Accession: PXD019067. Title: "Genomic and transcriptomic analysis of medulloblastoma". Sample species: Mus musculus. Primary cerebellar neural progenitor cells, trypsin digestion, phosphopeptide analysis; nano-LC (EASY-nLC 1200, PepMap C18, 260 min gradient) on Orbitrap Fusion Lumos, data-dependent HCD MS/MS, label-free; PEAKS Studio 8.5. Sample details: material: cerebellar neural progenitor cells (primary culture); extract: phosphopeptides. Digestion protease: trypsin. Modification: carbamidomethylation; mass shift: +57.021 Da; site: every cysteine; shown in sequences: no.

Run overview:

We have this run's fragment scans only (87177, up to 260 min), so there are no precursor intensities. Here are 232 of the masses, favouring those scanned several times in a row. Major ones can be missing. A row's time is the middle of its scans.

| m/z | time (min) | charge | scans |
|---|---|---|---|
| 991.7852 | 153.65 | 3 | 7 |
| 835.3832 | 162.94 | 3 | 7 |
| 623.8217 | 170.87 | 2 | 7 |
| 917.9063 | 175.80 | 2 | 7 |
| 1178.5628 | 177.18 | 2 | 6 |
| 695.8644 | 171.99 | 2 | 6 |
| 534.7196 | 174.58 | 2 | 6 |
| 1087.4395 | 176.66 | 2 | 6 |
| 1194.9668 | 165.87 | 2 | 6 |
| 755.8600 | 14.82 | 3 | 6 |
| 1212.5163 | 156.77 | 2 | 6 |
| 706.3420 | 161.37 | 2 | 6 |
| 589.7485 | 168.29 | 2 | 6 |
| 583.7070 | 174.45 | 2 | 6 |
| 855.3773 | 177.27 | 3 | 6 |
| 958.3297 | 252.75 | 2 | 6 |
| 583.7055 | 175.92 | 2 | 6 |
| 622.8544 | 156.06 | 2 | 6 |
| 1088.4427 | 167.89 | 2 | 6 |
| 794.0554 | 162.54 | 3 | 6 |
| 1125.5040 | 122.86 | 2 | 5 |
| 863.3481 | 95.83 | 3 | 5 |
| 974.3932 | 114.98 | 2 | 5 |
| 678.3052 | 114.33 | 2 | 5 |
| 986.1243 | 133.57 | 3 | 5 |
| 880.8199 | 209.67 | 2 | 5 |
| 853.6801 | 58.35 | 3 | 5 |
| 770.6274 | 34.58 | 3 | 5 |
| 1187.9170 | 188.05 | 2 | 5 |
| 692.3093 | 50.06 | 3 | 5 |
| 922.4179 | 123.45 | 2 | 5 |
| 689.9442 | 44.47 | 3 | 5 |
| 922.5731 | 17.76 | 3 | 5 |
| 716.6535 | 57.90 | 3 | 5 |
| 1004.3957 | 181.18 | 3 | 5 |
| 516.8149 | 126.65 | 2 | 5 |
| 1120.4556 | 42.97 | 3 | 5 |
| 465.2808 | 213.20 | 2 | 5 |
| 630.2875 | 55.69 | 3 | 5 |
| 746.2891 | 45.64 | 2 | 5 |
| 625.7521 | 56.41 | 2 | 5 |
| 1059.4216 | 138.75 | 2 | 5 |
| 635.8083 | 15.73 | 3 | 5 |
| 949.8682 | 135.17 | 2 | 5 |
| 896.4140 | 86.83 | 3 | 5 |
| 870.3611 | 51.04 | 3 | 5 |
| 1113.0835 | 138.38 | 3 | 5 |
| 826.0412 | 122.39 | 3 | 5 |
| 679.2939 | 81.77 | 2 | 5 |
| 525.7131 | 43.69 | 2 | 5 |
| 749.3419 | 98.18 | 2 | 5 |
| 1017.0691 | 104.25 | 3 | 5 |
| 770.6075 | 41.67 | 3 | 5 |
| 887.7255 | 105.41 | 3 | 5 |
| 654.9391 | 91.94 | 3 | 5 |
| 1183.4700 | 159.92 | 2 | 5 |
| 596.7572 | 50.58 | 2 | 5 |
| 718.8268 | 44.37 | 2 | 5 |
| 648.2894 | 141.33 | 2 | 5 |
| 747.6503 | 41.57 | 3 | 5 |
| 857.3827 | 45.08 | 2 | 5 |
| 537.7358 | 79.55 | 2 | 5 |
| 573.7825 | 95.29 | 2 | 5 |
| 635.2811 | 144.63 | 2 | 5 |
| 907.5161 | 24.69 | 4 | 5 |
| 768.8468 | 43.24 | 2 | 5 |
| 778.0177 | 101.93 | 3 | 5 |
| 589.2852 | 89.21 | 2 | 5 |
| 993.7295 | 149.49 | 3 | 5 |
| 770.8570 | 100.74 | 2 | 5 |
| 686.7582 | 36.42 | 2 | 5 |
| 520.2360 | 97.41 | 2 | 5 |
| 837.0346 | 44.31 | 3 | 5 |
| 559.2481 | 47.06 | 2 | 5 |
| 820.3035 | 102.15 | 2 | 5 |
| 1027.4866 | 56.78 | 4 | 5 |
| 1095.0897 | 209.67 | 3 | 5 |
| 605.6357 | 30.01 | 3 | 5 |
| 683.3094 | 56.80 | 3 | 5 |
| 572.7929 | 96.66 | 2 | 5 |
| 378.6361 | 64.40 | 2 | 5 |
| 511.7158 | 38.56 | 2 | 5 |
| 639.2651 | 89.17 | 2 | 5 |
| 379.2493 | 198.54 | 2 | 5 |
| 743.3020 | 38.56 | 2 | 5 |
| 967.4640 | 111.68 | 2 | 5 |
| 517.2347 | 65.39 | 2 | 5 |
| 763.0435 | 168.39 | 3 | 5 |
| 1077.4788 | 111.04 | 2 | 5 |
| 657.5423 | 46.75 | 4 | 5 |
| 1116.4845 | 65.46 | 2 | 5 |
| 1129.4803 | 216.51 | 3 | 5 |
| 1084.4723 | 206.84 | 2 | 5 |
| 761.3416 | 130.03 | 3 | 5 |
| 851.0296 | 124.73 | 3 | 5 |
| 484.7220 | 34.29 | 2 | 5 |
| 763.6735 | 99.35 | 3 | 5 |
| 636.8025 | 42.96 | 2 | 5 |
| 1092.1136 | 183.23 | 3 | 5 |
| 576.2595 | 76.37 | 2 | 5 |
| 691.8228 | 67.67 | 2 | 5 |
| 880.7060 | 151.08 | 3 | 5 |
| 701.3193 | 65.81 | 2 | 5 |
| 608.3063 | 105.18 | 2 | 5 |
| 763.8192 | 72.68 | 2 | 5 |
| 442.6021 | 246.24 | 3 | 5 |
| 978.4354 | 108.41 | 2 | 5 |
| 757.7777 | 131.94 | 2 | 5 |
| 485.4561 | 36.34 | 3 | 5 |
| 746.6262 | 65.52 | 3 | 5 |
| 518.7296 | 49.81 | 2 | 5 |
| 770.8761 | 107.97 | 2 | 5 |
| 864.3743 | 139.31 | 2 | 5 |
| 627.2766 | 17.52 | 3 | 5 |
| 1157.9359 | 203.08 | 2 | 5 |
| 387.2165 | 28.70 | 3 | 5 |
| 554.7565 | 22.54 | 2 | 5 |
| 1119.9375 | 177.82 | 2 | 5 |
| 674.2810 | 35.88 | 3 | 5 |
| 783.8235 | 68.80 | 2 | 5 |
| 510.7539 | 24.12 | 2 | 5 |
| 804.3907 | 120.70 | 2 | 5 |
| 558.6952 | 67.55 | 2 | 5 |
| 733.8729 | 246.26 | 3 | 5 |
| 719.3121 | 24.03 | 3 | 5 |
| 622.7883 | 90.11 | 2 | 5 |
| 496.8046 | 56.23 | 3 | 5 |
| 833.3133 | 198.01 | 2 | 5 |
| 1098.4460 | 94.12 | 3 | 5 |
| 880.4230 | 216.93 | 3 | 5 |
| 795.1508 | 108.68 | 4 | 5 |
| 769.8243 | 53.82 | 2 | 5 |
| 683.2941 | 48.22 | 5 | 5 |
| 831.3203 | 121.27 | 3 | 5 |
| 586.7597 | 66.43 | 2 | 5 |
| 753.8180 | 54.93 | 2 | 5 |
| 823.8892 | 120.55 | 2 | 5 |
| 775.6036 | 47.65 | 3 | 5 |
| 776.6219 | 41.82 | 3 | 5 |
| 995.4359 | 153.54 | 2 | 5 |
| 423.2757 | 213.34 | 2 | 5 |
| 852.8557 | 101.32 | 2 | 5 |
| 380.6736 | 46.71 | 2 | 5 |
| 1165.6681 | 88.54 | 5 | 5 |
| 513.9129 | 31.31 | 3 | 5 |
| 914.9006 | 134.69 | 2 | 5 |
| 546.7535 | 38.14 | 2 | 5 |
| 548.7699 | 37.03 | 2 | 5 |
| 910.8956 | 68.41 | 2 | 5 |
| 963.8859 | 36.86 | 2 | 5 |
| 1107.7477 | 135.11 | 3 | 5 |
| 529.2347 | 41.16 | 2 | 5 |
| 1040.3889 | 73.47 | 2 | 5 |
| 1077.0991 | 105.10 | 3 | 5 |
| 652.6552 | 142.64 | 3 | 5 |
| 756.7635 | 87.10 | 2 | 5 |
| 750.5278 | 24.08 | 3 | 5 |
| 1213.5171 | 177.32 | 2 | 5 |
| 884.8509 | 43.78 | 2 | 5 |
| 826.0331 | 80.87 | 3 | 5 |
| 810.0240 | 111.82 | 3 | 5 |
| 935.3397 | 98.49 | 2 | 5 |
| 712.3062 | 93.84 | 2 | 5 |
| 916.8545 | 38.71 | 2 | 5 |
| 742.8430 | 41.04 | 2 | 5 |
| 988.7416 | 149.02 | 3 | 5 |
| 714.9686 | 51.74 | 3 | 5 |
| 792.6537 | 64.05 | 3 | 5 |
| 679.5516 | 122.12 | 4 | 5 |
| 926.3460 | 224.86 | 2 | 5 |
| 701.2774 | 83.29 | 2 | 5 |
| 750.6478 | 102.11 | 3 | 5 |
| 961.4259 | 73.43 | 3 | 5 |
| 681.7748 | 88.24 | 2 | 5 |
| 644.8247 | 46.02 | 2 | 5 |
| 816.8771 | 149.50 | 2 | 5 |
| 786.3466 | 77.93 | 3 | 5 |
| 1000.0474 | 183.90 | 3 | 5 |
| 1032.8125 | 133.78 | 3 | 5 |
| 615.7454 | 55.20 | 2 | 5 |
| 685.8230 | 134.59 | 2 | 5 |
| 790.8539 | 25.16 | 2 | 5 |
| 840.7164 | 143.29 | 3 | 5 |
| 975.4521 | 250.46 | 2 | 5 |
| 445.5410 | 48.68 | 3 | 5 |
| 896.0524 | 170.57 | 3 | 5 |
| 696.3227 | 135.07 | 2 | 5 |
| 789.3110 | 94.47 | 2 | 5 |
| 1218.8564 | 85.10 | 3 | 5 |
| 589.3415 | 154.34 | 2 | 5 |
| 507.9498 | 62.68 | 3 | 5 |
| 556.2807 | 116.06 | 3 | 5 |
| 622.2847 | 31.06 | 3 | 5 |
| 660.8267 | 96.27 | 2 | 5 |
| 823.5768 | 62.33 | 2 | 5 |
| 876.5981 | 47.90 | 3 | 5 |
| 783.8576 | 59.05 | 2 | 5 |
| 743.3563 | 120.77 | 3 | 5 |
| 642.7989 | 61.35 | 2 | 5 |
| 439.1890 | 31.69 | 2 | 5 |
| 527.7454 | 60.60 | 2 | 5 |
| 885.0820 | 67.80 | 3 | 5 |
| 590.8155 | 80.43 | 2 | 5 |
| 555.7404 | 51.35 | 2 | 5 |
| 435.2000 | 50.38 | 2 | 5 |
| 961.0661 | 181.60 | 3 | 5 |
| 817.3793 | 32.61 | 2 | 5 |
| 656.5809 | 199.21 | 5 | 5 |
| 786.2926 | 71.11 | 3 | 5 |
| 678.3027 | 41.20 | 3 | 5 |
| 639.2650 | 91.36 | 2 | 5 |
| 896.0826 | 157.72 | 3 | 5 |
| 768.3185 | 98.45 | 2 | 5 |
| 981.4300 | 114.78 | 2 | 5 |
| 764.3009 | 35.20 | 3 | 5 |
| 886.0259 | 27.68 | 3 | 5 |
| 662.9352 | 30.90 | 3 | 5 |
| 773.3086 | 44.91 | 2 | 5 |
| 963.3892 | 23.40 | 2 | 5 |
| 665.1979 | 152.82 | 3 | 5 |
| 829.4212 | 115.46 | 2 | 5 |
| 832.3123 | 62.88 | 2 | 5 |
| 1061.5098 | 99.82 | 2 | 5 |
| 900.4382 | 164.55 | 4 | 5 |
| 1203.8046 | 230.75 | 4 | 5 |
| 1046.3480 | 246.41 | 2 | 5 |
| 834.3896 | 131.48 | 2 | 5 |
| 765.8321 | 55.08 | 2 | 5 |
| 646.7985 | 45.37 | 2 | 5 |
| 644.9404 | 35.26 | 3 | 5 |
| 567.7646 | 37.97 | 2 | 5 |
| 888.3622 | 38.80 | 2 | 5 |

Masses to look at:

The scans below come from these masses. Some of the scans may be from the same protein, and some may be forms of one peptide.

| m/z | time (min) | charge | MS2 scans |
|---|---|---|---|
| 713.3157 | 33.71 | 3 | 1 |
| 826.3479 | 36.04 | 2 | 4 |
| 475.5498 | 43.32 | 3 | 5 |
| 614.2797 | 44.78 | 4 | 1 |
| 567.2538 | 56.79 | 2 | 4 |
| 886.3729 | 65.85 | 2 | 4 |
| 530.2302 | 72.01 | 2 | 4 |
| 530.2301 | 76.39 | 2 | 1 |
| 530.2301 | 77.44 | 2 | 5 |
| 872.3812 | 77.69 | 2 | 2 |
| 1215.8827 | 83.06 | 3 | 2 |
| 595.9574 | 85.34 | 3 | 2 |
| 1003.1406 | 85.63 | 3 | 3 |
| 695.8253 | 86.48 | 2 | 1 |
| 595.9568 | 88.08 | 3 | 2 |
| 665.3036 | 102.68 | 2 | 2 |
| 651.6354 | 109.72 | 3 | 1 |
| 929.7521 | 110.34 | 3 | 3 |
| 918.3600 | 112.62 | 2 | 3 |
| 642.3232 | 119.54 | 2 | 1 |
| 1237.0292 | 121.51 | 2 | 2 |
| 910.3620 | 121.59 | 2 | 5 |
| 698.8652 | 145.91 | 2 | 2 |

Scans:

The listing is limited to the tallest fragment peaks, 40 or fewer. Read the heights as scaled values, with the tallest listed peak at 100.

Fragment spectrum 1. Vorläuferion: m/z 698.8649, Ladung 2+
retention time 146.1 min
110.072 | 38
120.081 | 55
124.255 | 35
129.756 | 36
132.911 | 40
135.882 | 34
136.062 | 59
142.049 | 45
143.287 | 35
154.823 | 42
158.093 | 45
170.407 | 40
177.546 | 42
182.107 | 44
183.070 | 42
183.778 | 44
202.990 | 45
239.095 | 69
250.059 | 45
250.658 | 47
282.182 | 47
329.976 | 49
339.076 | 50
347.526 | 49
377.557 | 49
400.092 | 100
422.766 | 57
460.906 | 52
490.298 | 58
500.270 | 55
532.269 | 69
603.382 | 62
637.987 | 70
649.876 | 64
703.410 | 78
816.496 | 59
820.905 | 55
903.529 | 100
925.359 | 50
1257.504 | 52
Suggested sequence: LS[Phospho]NVSLTGLGTVR, probability 0.90
Peak assignments:
703.41  y7
816.50  y8 +L
903.53  y9 +S
158.09  y1-NH3
649.88  p-H3PO4^2

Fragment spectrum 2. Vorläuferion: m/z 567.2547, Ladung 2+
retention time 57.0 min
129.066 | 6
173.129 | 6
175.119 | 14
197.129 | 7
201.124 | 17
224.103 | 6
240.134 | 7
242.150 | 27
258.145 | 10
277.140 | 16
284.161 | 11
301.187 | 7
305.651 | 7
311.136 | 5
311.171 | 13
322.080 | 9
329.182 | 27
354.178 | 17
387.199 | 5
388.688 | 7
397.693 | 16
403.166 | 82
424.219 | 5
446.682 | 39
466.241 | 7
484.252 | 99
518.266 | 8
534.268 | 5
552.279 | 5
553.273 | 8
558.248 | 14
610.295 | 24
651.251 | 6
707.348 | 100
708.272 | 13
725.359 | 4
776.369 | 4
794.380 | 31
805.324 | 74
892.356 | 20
Suggested sequence: AGLSPGS[Phospho]PPDR, probability 0.99
Peak assignments:
175.12  y1 +R
387.20  y3 +PD
484.25  y4 +P
651.25  y5 +S[Phospho]
708.27  y6 +G
805.32  y7 +P
403.17  y7^2
892.36  y8 +S
446.68  y8^2
129.07  b2 +AG
242.15  b3 +L
329.18  b4 +S
466.24  y4-H2O
553.27  y5-H3PO4
277.14  y5-H3PO4^2
610.30  y6-H3PO4
305.65  y6-H3PO4^2
707.35  y7-H3PO4
354.18  y7-H3PO4^2
794.38  y8-H3PO4
397.69  y8-H3PO4^2
311.17  b4-H2O
552.28  b7-H3PO4
301.19  a4
518.27  p-H3PO4^2
558.25  p-H2O^2
173.13  internal LS-CO
201.12  internal LS
240.13  internal GLS-H2O
258.15  internal GLS
322.08  internal PGS[Phospho]

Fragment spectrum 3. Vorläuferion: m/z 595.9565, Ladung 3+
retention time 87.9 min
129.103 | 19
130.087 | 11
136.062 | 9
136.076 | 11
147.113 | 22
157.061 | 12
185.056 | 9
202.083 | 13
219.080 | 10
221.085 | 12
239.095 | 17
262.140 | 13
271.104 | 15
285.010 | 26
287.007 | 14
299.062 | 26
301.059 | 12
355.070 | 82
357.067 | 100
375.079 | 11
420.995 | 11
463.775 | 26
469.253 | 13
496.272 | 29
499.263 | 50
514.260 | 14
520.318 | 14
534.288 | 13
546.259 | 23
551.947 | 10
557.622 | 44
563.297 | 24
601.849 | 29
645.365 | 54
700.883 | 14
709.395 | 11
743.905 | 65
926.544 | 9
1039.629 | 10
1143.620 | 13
Suggested sequence: SNS[Phospho]QSYIGRPIQLDK, probability 0.99
Peak assignments:
147.11  y1 +K
262.14  y2 +D
926.54  y8
463.78  y8^2
1039.63  y9 +I
520.32  y9^2
601.85  y10^2 +Y
645.37  y11^2 +S
709.40  y12^2 +Q
202.08  b2 +SN
129.10  y1-H2O
130.09  y1-NH3
700.88  y12-NH3^2
743.91  y13-H3PO4^2
185.06  b2-NH3
271.10  b3-H3PO4
563.30  p-H3PO4^3
136.08  Y immonium

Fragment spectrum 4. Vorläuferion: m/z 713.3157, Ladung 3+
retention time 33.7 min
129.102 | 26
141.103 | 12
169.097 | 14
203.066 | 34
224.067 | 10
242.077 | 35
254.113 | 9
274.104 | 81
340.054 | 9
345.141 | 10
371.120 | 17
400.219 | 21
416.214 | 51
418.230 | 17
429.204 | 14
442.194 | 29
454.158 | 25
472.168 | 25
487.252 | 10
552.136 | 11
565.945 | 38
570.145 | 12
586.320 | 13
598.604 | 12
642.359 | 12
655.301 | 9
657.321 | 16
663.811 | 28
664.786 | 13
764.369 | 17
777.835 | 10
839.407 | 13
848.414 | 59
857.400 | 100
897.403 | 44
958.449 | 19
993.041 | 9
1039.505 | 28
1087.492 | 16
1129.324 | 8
Suggested sequence: SDAAPAASDSKPSS[Phospho]AEPAPSSK, probability 0.45; or SDAAPAASDSKPS[Phospho]SAEPAPSSK, probability 0.30; or SDAAPAASDS[Phospho]KPSSAEPAPSSK, probability 0.05
Peak assignments, assuming the first:
418.23  y4
586.32  y6 +PA
777.84  y15^2
897.40  y18^2 +PAA
203.07  b2 +SD
274.10  b3 +A
345.14  b4 +A
442.19  b5 +P
129.10  y1-H2O
400.22  y4-H2O
1039.51  y11-H3PO4
764.37  y16-H3PO4^2
848.41  y18-H3PO4^2

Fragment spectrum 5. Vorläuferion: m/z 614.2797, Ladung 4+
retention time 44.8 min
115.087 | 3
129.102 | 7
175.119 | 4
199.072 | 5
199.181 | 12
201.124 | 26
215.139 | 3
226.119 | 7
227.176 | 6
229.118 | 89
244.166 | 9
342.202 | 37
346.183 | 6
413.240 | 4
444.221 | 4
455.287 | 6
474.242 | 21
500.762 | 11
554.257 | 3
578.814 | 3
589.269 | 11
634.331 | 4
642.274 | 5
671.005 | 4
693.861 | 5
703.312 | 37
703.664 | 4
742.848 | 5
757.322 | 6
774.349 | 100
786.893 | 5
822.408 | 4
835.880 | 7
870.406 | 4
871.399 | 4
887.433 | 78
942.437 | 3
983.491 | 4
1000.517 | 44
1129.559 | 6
Suggested sequence: ESEPQAAADATEVKES[Phospho]TEEKPK, probability 0.50; or ESEPQAAADATEVKEST[Phospho]EEKPK, probability 0.25; or ESEPQAAADAT[Phospho]EVKESTEEKPK, probability 0.15
Peak assignments, assuming the first:
244.17  y2 +PK
742.85  y12^2
835.88  y14^2 +DA
871.40  y15^2 +A
942.44  y17^2 +AA
703.66  y19^3 +PQ
642.27  b6
129.10  y1-H2O
578.81  y10-H3PO4^2
693.86  y12-H3PO4^2
786.89  y14-H3PO4^2
822.41  y15-H3PO4^2
199.07  b2-H2O
Further peaks fit a co-eluting peptide: VEIIANDQGNR/2 at m/z 614.82, with y1 175.12, b2 229.12, b3 342.20, y3 346.18, b4 455.29, y4 474.24, y5 589.27, y6 703.31, y7 774.35, y8 887.43, y9 1000.52, y10 1129.56

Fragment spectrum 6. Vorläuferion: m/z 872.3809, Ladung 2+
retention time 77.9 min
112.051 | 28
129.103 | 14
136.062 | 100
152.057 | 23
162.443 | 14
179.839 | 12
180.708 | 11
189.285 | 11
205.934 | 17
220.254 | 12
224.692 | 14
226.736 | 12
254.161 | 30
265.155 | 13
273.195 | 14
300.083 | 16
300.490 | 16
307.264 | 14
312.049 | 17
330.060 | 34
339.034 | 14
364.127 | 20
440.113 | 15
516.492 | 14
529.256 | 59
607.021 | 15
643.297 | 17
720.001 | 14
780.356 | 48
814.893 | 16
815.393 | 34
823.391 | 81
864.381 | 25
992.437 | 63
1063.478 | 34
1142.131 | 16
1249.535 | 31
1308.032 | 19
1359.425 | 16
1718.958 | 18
Suggested sequence: S[Phospho]LTLDAAPDHNPPCR, probability 0.85
Peak assignments:
529.26  y4
643.30  y5 +N
780.36  y6 +H
992.44  y8 +PD
1063.48  y9 +A
1249.54  y11 +DA
364.13  b3-H2O
823.39  p-H3PO4^2

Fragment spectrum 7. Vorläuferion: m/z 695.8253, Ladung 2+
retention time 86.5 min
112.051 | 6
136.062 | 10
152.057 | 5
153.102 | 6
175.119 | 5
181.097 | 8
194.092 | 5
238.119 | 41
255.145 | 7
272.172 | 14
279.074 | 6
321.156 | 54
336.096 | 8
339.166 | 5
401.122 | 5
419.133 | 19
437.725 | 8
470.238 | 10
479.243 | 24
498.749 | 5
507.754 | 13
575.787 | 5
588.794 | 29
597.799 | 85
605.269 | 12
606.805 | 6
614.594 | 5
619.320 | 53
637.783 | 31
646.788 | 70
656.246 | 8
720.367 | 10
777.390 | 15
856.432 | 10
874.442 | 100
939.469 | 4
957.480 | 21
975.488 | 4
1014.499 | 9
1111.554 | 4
Suggested sequence: not identified

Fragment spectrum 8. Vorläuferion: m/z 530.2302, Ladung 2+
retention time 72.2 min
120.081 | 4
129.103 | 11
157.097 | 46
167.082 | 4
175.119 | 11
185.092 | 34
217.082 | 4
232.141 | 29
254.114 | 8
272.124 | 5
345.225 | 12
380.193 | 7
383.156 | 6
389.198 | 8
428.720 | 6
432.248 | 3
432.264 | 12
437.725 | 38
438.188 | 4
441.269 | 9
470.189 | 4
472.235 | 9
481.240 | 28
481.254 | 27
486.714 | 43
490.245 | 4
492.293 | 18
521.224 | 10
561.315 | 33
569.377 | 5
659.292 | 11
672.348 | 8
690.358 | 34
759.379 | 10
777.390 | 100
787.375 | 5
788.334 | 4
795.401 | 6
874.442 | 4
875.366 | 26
Suggested sequence: SPSES[Phospho]FIGR, probability 0.99
Peak assignments:
175.12  y1 +R
232.14  y2 +G
345.23  y3 +I
492.29  y4 +F
659.29  y5 +S[Phospho]
788.33  y6 +E
875.37  y7 +S
438.19  y7^2
486.71  y8^2 +P
185.09  b2 +SP
272.12  b3 +S
561.32  y5-H3PO4
690.36  y6-H3PO4
777.39  y7-H3PO4
389.20  y7-H3PO4^2
874.44  y8-H3PO4
437.73  y8-H3PO4^2
167.08  b2-H2O
254.11  b3-H2O
383.16  b4-H2O
470.19  b5-H3PO4
157.10  a2
481.24  p-H3PO4^2
521.22  p-H2O^2
217.08  internal SE
120.08  F immonium

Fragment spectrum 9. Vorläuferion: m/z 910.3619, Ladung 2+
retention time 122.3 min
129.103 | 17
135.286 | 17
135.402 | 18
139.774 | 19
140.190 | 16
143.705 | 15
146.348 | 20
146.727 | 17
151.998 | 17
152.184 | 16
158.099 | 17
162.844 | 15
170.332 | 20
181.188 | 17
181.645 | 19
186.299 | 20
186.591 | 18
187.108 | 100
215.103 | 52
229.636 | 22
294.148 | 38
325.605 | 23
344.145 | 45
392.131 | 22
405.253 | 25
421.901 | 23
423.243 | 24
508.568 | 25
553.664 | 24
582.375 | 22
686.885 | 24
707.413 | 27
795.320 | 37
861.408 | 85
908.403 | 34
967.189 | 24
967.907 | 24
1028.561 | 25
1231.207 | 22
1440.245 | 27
Suggested sequence: DVEMGNS[Phospho]VIEENEM[Oxidation]K, probability 0.90
Peak assignments:
294.15  y2 +M[Oxidation]K
795.32  y6
908.40  y7 +I
215.10  b2 +DV
344.15  b3 +E
129.10  y1-H2O
187.11  a2

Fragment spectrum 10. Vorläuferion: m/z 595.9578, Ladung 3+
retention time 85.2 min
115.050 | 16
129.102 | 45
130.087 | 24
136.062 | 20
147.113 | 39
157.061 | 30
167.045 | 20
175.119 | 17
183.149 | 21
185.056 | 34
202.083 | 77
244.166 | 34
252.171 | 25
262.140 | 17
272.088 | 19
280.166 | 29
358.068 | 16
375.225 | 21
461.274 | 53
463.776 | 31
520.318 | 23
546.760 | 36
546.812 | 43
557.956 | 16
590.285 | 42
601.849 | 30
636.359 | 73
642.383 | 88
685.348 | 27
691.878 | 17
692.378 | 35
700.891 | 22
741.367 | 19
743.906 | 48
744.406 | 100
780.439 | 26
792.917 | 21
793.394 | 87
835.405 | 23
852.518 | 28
Same precursor as scan 3, but 3 min earlier. A modification may sit on another residue here, which would move the fragments between the two sites. Recurring here: that scan's b2, y1, y2, y8^2, y9^2 and y10^2.
Suggested sequence: SNSQS[Phospho]YIGRPIQLDK, probability 0.99
Peak assignments:
147.11  y1 +K
262.14  y2 +D
375.23  y3 +L
463.78  y8^2
520.32  y9^2 +I
601.85  y10^2 +Y
685.35  y11^2 +S[Phospho]
202.08  b2 +SN
129.10  y1-H2O
130.09  y1-NH3
636.36  y11-H3PO4^2
743.91  y13-H3PO4^2
185.06  b2-NH3
272.09  b3-NH3
590.29  p-NH3^3

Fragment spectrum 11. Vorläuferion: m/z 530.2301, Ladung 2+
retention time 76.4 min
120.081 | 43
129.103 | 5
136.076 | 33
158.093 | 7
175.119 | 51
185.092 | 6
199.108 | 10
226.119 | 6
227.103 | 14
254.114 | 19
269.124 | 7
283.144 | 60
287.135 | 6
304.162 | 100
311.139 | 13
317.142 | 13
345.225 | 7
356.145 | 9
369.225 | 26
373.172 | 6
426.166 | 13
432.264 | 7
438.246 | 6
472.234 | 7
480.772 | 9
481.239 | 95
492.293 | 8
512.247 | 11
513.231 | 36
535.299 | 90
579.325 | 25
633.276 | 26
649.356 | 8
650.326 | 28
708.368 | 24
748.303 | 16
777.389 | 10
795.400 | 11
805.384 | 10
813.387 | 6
Same precursor as scan 8, but 4 min later. A modification may sit on another residue here, which would move the fragments between the two sites. The peaks in common include scan 8's y1, y3 and y4.
Suggested sequence: S[Phospho]PSESFIGR, probability 0.80; or SPS[Phospho]ESFIGR, probability 0.20
Peak assignments, assuming the first:
175.12  y1 +R
345.23  y3 +IG
492.29  y4 +F
579.33  y5 +S
708.37  y6 +E
795.40  y7 +S
158.09  y1-NH3
777.39  y7-H2O
254.11  b3-H3PO4
481.24  p-H3PO4^2
120.08  F immonium

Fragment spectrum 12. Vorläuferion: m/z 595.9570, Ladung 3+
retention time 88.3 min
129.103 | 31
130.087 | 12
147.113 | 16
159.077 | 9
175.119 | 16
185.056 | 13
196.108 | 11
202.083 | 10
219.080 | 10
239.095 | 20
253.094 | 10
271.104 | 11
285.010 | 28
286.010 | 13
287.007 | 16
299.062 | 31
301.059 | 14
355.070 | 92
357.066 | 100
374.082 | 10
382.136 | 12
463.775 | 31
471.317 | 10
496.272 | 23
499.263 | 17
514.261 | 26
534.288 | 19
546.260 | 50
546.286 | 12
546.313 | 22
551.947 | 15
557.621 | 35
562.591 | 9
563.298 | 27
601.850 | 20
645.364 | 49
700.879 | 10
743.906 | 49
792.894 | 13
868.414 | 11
Same precursor as scan 3 and at about the same time. The peaks in common include scan 3's b2, y1, y8^2, y10^2 and y11^2.
Suggested sequence: SNS[Phospho]QSYIGRPIQLDK, probability 0.85
Peak assignments:
147.11  y1 +K
463.78  y8^2
601.85  y10^2 +YI
645.36  y11^2 +S
792.89  y13^2 +S[Phospho]Q
202.08  b2 +SN
129.10  y1-H2O
130.09  y1-NH3
700.88  y12-NH3^2
743.91  y13-H3PO4^2
185.06  b2-NH3
271.10  b3-H3PO4
563.30  p-H3PO4^3

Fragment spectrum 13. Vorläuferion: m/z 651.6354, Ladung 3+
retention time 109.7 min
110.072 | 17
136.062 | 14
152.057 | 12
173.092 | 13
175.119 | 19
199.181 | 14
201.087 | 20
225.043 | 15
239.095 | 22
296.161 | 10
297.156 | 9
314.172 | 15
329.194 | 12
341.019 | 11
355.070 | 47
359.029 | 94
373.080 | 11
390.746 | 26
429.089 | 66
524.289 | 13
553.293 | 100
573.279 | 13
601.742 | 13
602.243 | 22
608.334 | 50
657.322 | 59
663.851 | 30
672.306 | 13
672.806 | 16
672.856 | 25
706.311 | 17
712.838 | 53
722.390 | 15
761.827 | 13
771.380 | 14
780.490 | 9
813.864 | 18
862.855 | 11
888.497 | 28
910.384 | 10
Suggested sequence: EALVEPAS[Phospho]ES[Phospho]PRPALAR, probability 0.90
Peak assignments:
175.12  y1 +R
780.49  y7
390.75  y7^2
706.31  y12^2
201.09  b2 +EA
314.17  b3 +L
573.28  y10-H3PO4^2
657.32  y12-H3PO4^2
761.83  y13-H2O^2
771.38  y14-H3PO4^2
296.16  b3-H2O
173.09  a2

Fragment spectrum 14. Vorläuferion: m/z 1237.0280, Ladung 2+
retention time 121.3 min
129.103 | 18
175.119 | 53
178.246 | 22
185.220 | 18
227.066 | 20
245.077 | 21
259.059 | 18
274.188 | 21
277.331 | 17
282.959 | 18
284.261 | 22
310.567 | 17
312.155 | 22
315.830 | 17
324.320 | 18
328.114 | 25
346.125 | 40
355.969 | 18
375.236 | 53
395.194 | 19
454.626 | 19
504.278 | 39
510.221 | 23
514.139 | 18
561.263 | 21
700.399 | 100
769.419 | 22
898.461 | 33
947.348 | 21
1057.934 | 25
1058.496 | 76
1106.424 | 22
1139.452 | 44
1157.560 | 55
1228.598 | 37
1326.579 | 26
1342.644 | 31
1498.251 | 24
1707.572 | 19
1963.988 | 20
Suggested sequence: EDTLSTGAEENAVCES[Phospho]PVETVR, probability 0.99
Peak assignments:
175.12  y1 +R
274.19  y2 +V
375.24  y3 +T
504.28  y4 +E
700.40  y6 +PV
1326.58  y11
245.08  b2 +ED
346.13  b3 +T
769.42  y7-H3PO4
898.46  y8-H3PO4
1058.50  y9-H3PO4
1139.45  y9-NH3
1157.56  y10-H3PO4
1228.60  y11-H3PO4
1342.64  y12-H3PO4
227.07  b2-H2O
328.11  b3-H2O

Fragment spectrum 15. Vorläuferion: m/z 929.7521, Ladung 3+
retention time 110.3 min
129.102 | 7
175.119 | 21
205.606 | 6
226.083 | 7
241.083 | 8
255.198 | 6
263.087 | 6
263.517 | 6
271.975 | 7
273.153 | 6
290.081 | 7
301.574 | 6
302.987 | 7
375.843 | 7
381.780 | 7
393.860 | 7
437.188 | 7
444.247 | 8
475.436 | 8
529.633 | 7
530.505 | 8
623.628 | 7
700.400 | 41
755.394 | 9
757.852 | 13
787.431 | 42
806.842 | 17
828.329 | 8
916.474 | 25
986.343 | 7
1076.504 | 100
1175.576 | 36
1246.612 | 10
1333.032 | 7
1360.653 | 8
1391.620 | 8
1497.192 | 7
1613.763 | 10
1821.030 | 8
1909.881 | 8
Suggested sequence: SVKEDTLS[Phospho]TGAEENAVCESPVETVR, probability 0.35; or SVKEDT[Phospho]LSTGAEENAVCESPVETVR, probability 0.25; or SVKEDTLST[Phospho]GAEENAVCESPVETVR, probability 0.15; or S[Phospho]VKEDTLSTGAEENAVCESPVETVR, probability 0.10
Peak assignments, assuming the first:
175.12  y1 +R
700.40  y6
787.43  y7 +S
916.47  y8 +E
1076.50  y9 +C
1175.58  y10 +V
1246.61  y11 +A
1360.65  y12 +N
444.25  b4
806.84  b15^2
755.39  b7-H2O
757.85  b15-H3PO4^2
1613.76  b16-H3PO4
290.08  internal CE

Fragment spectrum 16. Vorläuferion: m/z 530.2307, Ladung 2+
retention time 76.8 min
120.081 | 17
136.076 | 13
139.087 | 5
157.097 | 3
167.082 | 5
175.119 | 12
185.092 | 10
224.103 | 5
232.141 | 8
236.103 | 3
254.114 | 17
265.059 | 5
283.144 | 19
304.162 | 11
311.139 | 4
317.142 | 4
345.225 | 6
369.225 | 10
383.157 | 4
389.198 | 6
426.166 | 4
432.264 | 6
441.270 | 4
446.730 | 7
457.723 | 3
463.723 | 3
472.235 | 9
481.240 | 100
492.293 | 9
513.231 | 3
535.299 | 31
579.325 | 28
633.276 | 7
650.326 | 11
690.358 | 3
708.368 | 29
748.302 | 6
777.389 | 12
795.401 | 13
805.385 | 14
Same precursor as scan 8, but 5 min later. A modification may sit on another residue here, which would move the fragments between the two sites. Shared peaks include scan 8's y1, y2, y3 and y4.
Suggested sequence: S[Phospho]PSESFIGR, probability 0.99
Peak assignments:
175.12  y1 +R
232.14  y2 +G
345.23  y3 +I
492.29  y4 +F
579.33  y5 +S
708.37  y6 +E
795.40  y7 +S
446.73  y8^2 +P
265.06  b2 +S[Phospho]P
690.36  y6-H2O
777.39  y7-H2O
389.20  y7-H2O^2
167.08  b2-H3PO4
254.11  b3-H3PO4
383.16  b4-H3PO4
481.24  p-H3PO4^2
157.10  internal PS-CO
185.09  internal PS
120.08  F immonium

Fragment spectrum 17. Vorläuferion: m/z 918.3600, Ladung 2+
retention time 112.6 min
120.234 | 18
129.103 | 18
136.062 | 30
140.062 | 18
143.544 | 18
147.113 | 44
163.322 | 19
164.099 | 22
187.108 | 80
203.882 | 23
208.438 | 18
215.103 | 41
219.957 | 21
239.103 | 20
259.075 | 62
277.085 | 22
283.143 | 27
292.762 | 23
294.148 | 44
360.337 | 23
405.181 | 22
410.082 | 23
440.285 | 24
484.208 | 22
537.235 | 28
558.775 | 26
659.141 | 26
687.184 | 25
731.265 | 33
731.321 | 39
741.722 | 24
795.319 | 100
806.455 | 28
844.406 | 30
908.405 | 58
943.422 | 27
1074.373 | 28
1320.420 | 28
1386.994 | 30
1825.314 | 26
Relative to scan 9, the neutral mass is about 16.00 Da heavier. Shared peaks include that scan's b2, y2, y6 and y7.
Suggested sequence: DVEM[Oxidation]GNS[Phospho]VIEENEM[Oxidation]K, probability 0.99
Peak assignments:
147.11  y1 +K
294.15  y2 +M[Oxidation]
537.24  y4 +NE
795.32  y6 +EE
908.41  y7 +I
215.10  b2 +DV
129.10  y1-H2O
405.18  y3-H2O
731.32  y6-CH4SO
844.41  y7-CH4SO
731.27  b7-H3PO4
943.42  b9-H3PO4
187.11  a2

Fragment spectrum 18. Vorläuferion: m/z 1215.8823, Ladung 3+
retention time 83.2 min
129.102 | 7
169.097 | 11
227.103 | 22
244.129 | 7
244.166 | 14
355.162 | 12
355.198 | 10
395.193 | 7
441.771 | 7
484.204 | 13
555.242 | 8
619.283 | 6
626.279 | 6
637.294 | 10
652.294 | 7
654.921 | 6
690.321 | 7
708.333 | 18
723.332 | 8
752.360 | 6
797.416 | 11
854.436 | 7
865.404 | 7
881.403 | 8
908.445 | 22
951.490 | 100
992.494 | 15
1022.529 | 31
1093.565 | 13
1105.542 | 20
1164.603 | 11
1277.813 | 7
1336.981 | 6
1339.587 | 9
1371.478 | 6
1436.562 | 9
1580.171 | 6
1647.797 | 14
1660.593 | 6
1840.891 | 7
Suggested sequence: AEPEKS[Phospho]EGAAEEQPEPAPAPEQEAAAPGPAAGGEAPK, probability 0.90
Peak assignments:
244.17  y2 +PK
797.42  y9
854.44  y10 +G
951.49  y11 +P
1022.53  y12 +A
1093.57  y13 +A
1164.60  y14 +A
1647.80  y18
908.45  y20^2 +PA
992.49  y22^2 +PA
1105.54  y24^2 +PE
1436.56  b13
129.10  y1-H2O
881.40  b9-H3PO4
169.10  internal PA
227.10  internal EP
355.16  internal EQP
355.20  internal PEK
395.19  internal PEPA
484.20  internal EEQP
555.24  internal PEQEA
626.28  internal PEQEAA
652.29  internal PAPEQE

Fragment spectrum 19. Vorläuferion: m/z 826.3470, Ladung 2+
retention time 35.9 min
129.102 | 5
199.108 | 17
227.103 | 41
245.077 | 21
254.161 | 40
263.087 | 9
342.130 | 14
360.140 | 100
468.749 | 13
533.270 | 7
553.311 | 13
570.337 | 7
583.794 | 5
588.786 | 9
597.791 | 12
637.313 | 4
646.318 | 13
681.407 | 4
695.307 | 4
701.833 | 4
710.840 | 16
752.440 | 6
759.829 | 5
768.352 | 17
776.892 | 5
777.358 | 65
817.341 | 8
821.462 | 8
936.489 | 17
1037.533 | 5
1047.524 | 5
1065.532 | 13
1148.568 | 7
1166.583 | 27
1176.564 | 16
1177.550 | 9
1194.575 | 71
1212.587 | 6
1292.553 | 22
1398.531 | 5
Suggested sequence: RPGLEKAS[Phospho]DEEPED, probability 0.99
Peak assignments:
263.09  y2 +ED
360.14  y3 +P
1398.53  y12
254.16  b2 +RP
553.31  b5 +GLE
681.41  b6 +K
752.44  b7 +A
1292.55  b11
695.31  b12^2 +P
759.83  b13^2 +E
245.08  y2-H2O
342.13  y3-H2O
821.46  b8-H3PO4
936.49  b9-H3PO4
468.75  b9-H3PO4^2
1065.53  b10-H3PO4
533.27  b10-H3PO4^2
1194.58  b11-H3PO4
597.79  b11-H3PO4^2
646.32  b12-H3PO4^2
710.84  b13-H3PO4^2
777.36  p-H3PO4^2
817.34  p-H2O^2
199.11  internal EP-CO
227.10  internal EP

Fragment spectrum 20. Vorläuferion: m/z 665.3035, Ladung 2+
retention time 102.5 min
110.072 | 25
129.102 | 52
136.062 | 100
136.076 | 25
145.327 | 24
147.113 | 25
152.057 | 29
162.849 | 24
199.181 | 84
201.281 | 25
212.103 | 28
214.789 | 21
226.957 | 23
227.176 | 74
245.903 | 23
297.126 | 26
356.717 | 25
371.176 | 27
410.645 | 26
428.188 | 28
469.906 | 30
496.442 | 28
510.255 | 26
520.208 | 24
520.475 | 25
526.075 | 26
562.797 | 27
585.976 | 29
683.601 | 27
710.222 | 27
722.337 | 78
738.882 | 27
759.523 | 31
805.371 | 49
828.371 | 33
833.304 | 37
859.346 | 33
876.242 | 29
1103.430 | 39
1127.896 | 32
Suggested sequence: ILAET[Phospho]PDSFEK, probability 0.99
Peak assignments:
147.11  y1 +K
510.26  y4 +SFE
722.34  y6 +PD
1103.43  y9 +AET[Phospho]
227.18  b2 +IL
129.10  y1-H2O
805.37  y7-H3PO4
199.18  a2

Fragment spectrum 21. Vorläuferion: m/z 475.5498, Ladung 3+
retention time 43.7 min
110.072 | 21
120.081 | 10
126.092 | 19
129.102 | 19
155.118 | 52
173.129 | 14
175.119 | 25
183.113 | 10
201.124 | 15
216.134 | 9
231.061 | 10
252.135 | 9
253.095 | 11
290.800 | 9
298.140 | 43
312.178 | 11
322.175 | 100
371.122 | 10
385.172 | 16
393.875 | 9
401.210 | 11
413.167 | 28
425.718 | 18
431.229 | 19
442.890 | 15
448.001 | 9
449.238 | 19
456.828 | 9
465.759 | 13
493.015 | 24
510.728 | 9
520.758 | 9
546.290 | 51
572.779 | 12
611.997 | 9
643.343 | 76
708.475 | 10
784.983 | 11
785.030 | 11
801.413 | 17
Suggested sequence: S[Phospho]LDDLSAPPHHR, probability 0.99
Peak assignments:
175.12  y1 +R
312.18  y2 +H
449.24  y3 +H
546.29  y4 +P
643.34  y5 +P
322.18  y5^2
801.41  y7 +SA
401.21  y7^2
572.78  y10^2 +DDL
431.23  y3-H2O
183.11  b2-H3PO4
298.14  b3-H3PO4
413.17  b4-H3PO4
253.10  a2
442.89  p-H3PO4^3
173.13  internal LS-CO
201.12  internal LS
231.06  internal DD
110.07  H immonium

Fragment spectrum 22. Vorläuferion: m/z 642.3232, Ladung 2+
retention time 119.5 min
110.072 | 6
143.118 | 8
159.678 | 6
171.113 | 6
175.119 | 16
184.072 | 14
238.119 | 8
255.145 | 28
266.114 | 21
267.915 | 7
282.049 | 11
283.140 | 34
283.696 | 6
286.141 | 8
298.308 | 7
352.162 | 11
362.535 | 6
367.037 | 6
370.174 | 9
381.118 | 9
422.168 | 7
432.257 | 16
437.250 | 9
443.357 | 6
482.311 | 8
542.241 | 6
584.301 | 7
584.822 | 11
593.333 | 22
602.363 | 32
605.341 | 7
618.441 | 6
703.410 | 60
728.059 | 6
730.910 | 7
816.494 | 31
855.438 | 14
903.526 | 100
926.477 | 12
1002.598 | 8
Relative to scan 1, the neutral mass is about 113.08 Da lighter. Recurring here: that scan's y7, y8 and y9.
Suggested sequence: S[Phospho]NVSLTGLGTVR, probability 0.99
Peak assignments:
175.12  y1 +R
432.26  y4 +GTV
602.36  y6 +GL
703.41  y7 +T
816.49  y8 +L
903.53  y9 +S
1002.60  y10 +V
282.05  b2 +S[Phospho]N
381.12  b3 +V
184.07  b2-H3PO4
283.14  b3-H3PO4
370.17  b4-H3PO4
584.30  b6-H3PO4
593.33  p-H3PO4^2
143.12  internal GL-CO
171.11  internal GL

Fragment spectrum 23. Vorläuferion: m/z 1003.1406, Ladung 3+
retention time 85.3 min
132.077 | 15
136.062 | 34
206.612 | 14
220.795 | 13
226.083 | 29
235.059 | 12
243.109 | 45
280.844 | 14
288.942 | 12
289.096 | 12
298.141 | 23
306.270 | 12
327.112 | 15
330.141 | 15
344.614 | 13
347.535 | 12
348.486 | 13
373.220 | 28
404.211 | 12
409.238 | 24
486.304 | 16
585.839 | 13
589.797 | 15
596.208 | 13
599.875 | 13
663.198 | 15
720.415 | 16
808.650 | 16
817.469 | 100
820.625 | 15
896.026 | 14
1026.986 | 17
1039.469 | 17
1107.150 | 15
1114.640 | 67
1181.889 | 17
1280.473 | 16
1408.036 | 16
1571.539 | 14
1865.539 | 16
Suggested sequence: NQSPAEAEKPAASTS[Phospho]PSCPSLPPHLPTR, probability 0.50; or NQSPAEAEKPAAS[Phospho]TSPSCPSLPPHLPTR, probability 0.15; or NQSPAEAEKPAASTSPS[Phospho]CPSLPPHLPTR, probability 0.15; or NQSPAEAEKPAAST[Phospho]SPSCPSLPPHLPTR, probability 0.10
Peak assignments, assuming the first:
373.22  y3 +PTR
486.30  y4 +L
720.42  y6 +PH
817.47  y7 +P
409.24  y7^2
1114.64  y10 +PSL
1026.99  y19^2
243.11  b2 +NQ
330.14  b3 +S
226.08  b2-NH3
298.14  internal PAE

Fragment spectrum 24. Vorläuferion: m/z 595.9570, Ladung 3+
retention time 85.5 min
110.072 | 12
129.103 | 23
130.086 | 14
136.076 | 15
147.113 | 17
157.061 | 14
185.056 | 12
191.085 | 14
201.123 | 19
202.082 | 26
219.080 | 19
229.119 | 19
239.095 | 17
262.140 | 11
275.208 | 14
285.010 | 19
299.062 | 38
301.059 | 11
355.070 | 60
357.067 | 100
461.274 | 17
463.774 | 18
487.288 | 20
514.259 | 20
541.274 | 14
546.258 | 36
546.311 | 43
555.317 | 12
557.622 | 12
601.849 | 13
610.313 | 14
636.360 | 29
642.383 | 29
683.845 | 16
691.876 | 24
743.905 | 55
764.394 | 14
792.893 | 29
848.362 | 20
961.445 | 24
Same precursor as scan 12, but 3 min earlier. A modification may sit on another residue here, which would move the fragments between the two sites. The peaks in common include that scan's b2, y1, y8^2, y10^2 and y13^2.
Suggested sequence: SNSQS[Phospho]YIGRPIQLDK, probability 0.85
Peak assignments:
147.11  y1 +K
262.14  y2 +D
463.77  y8^2
601.85  y10^2 +YI
792.89  y13^2 +SQS[Phospho]
202.08  b2 +SN
129.10  y1-H2O
130.09  y1-NH3
636.36  y11-H3PO4^2
743.91  y13-H3PO4^2
185.06  b2-NH3
136.08  Y immonium

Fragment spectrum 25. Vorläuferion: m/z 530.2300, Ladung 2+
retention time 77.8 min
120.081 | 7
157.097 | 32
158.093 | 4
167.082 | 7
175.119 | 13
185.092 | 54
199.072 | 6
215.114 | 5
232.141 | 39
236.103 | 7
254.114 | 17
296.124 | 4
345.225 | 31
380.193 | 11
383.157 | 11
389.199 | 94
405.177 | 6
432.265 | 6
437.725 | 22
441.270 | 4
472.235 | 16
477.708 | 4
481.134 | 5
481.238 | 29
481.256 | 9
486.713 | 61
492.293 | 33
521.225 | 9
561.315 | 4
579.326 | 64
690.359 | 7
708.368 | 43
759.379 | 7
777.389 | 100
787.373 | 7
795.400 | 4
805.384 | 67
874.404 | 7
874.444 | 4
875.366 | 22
Same precursor as scan 8, but 6 min later. A modification may sit on another residue here, which would move the fragments between the two sites. Shared peaks include that scan's b2, y1, y2, y3, y4, y7 and y8^2.
Suggested sequence: SPS[Phospho]ESFIGR, probability 0.99
Peak assignments:
175.12  y1 +R
232.14  y2 +G
345.23  y3 +I
492.29  y4 +F
579.33  y5 +S
708.37  y6 +E
875.37  y7 +S[Phospho]
486.71  y8^2 +P
185.09  b2 +SP
481.13  b4 +S[Phospho]E
158.09  y1-NH3
215.11  y2-NH3
561.32  y5-H2O
690.36  y6-H2O
777.39  y7-H3PO4
389.20  y7-H3PO4^2
874.44  y8-H3PO4
437.73  y8-H3PO4^2
477.71  y8-H2O^2
167.08  b2-H2O
254.11  b3-H3PO4
383.16  b4-H3PO4
157.10  a2
481.24  p-H3PO4^2
521.23  p-H2O^2
120.08  F immonium

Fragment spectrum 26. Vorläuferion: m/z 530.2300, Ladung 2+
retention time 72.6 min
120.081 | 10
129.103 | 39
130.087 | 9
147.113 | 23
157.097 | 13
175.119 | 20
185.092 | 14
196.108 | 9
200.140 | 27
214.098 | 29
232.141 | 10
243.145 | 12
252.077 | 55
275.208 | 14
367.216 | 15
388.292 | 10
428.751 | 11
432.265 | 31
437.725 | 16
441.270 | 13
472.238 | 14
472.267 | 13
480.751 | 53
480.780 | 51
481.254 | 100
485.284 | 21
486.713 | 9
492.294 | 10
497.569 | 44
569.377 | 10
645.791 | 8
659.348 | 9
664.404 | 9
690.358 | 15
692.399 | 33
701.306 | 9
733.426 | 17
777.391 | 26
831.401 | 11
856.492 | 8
Same precursor as scan 25, but 5 min earlier. A modification may sit on another residue here, which would move the fragments between the two sites. The peaks in common include scan 25's b2, y1, y2, y4 and y8^2.
Suggested sequence: SPSES[Phospho]FIGR, probability 0.55; or SPS[Phospho]ESFIGR, probability 0.45
Peak assignments, assuming the first:
175.12  y1 +R
232.14  y2 +G
492.29  y4 +FI
486.71  y8^2
185.09  b2 +SP
690.36  y6-H3PO4
777.39  y7-H3PO4
437.73  y8-H3PO4^2
157.10  a2
120.08  F immonium

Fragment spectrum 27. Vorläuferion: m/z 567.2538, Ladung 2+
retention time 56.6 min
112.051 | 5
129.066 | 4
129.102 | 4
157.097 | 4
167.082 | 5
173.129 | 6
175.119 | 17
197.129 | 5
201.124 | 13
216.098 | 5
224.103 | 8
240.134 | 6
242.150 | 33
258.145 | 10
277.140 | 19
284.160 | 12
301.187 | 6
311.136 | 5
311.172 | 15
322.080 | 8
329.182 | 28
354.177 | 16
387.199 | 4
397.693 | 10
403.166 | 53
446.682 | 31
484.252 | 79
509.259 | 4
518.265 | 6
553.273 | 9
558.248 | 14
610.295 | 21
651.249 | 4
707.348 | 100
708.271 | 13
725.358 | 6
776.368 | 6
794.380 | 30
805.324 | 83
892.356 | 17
Same precursor as scan 2 and at about the same time. Shared peaks include scan 2's y3, y4, y5, y6, y7, y7^2, y8 and y8^2.
Suggested sequence: AGLSPGS[Phospho]PPDR, probability 0.99
Peak assignments:
175.12  y1 +R
387.20  y3 +PD
484.25  y4 +P
651.25  y5 +S[Phospho]
708.27  y6 +G
805.32  y7 +P
403.17  y7^2
892.36  y8 +S
446.68  y8^2
129.07  b2 +AG
242.15  b3 +L
329.18  b4 +S
553.27  y5-H3PO4
277.14  y5-H3PO4^2
610.30  y6-H3PO4
707.35  y7-H3PO4
354.18  y7-H3PO4^2
794.38  y8-H3PO4
397.69  y8-H3PO4^2
311.17  b4-H2O
301.19  a4
518.27  p-H3PO4^2
558.25  p-H2O^2
173.13  internal LS-CO
201.12  internal LS
240.13  internal GLS-H2O
258.15  internal GLS
322.08  internal PGS[Phospho]

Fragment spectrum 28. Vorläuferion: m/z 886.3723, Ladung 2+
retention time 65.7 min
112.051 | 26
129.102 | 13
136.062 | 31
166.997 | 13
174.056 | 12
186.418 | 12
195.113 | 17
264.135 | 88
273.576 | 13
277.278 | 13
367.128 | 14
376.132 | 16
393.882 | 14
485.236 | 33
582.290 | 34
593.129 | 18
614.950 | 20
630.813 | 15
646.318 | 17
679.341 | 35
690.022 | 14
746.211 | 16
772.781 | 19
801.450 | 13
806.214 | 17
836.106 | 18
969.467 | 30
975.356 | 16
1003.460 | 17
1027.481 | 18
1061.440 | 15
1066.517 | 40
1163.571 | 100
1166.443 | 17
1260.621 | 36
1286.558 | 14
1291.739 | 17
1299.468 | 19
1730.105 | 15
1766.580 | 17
Suggested sequence: S[Phospho]CSPPPPPPEPTSEGR, probability 0.50; or SCS[Phospho]PPPPPPEPTSEGR, probability 0.40
Peak assignments, assuming the first:
646.32  y6
969.47  y9 +PPE
485.24  y9^2
1066.52  y10 +P
1163.57  y11 +P
582.29  y11^2
1260.62  y12 +P
630.81  y12^2
679.34  y13^2 +P

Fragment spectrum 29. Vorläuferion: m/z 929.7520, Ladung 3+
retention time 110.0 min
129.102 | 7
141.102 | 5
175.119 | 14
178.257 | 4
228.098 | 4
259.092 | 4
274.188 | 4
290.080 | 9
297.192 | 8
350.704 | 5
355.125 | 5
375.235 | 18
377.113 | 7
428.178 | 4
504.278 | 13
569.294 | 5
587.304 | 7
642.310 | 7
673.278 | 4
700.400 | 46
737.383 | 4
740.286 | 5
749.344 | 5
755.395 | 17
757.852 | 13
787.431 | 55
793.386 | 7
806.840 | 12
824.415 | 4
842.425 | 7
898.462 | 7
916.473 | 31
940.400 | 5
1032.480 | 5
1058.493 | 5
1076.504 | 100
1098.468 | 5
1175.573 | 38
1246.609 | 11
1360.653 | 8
Compared with scan 14, this peptide measures about 314.19 Da heavier. Shared peaks include scan 14's y1, y2, y3, y4 and y6.
Suggested sequence: S[Phospho]VKEDTLSTGAEENAVCESPVETVR, probability 0.75; or SVKEDT[Phospho]LSTGAEENAVCESPVETVR, probability 0.20
Peak assignments, assuming the first:
175.12  y1 +R
274.19  y2 +V
375.24  y3 +T
504.28  y4 +E
700.40  y6 +PV
350.70  y6^2
787.43  y7 +S
916.47  y8 +E
1076.50  y9 +C
1175.57  y10 +V
1246.61  y11 +A
1360.65  y12 +N
740.29  b6
940.40  b8 +LS
1098.47  b10 +TG
806.84  b15^2
898.46  y8-H2O
1058.49  y9-H2O
297.19  b3-H3PO4
642.31  b6-H3PO4
755.40  b7-H3PO4
842.43  b8-H3PO4
757.85  b15-H3PO4^2
259.09  internal EE
290.08  internal CE
377.11  internal CES

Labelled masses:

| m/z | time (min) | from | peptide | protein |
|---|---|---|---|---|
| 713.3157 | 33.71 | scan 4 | SDAAPAASDSKPSS[Phospho]AEPAPSSK (site uncertain) | Basp1 |
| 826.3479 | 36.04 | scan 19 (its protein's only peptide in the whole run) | RPGLEKAS[Phospho]DEEPED | Dis3l2 (rests on one peptide) |
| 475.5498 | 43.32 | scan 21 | S[Phospho]LDDLSAPPHHR | Ccdc85c |
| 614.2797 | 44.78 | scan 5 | ESEPQAAADATEVKES[Phospho]TEEKPK (site uncertain) | Basp1 |
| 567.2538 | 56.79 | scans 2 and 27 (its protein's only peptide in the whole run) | AGLSPGS[Phospho]PPDR | Kif7 (rests on one peptide) |
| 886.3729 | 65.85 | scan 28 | S[Phospho]CSPPPPPPEPTSEGR (site uncertain) | Bcas1 |
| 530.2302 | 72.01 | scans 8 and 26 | SPSES[Phospho]FIGR | Prkd1 |
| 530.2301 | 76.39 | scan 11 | S[Phospho]PSESFIGR (site uncertain) | Prkd1 |
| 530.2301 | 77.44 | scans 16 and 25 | SPS[Phospho]ESFIGR | Prkd1 |
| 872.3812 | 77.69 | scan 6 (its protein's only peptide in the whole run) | S[Phospho]LTLDAAPDHNPPCR | Nbr1 (rests on one peptide) |
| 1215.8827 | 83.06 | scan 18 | AEPEKS[Phospho]EGAAEEQPEPAPAPEQEAAAPGPAAGGEAPK | Basp1 |
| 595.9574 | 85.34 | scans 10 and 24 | SNSQS[Phospho]YIGRPIQLDK | Prkd1 |
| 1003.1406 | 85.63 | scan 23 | NQSPAEAEKPAASTS[Phospho]PSCPSLPPHLPTR (site uncertain) | Nup88 |
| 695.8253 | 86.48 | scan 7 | no label | - |
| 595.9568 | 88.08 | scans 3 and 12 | SNS[Phospho]QSYIGRPIQLDK | Prkd1 |
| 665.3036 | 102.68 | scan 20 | ILAET[Phospho]PDSFEK | Nup88 |
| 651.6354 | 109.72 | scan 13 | EALVEPAS[Phospho]ES[Phospho]PRPALAR | Nherf1 |
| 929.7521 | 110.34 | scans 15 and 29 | S[Phospho]VKEDTLSTGAEENAVCESPVETVR (site uncertain) | Bcas1 |
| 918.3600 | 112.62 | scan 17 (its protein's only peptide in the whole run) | DVEM[Oxidation]GNS[Phospho]VIEENEM[Oxidation]K | Slc1a3 (rests on one peptide) |
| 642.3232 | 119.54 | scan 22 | S[Phospho]NVSLTGLGTVR | Prkd1 |
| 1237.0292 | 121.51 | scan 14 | EDTLSTGAEENAVCES[Phospho]PVETVR | Bcas1 |
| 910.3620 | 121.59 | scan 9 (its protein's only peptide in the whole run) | DVEMGNS[Phospho]VIEENEM[Oxidation]K | Slc1a3 (rests on one peptide) |
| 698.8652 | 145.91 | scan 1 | LS[Phospho]NVSLTGLGTVR | Prkd1 |

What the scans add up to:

- Scans 1, 3, 8, 10, 11, 12, 16, 22, 24, 25 and 26: 4 peptides of Serine/threonine-protein kinase D1 (Prkd1, Q62101). These scans cover residues 202-214, 241-249 and 253-267 of its 918 residues.
- Scans 4, 5 and 18: 3 peptides of Brain acid soluble protein 1 (Basp1, Q91XV3). These scans cover residues 39-60, 87-123 and 160-181 of its 226 residues.
- Scans 14, 15, 28 and 29: 3 peptides of Breast carcinoma-amplified sequence 1 homolog (Bcas1, Q80YN3). These scans cover residues 388-403 and 425-449 of its 633 residues.
- Scans 20 and 23: 2 peptides of Nuclear pore complex protein Nup88 (Nup88, Q8CEC0). These scans cover residues 33-60 and 522-532 of its 753 residues.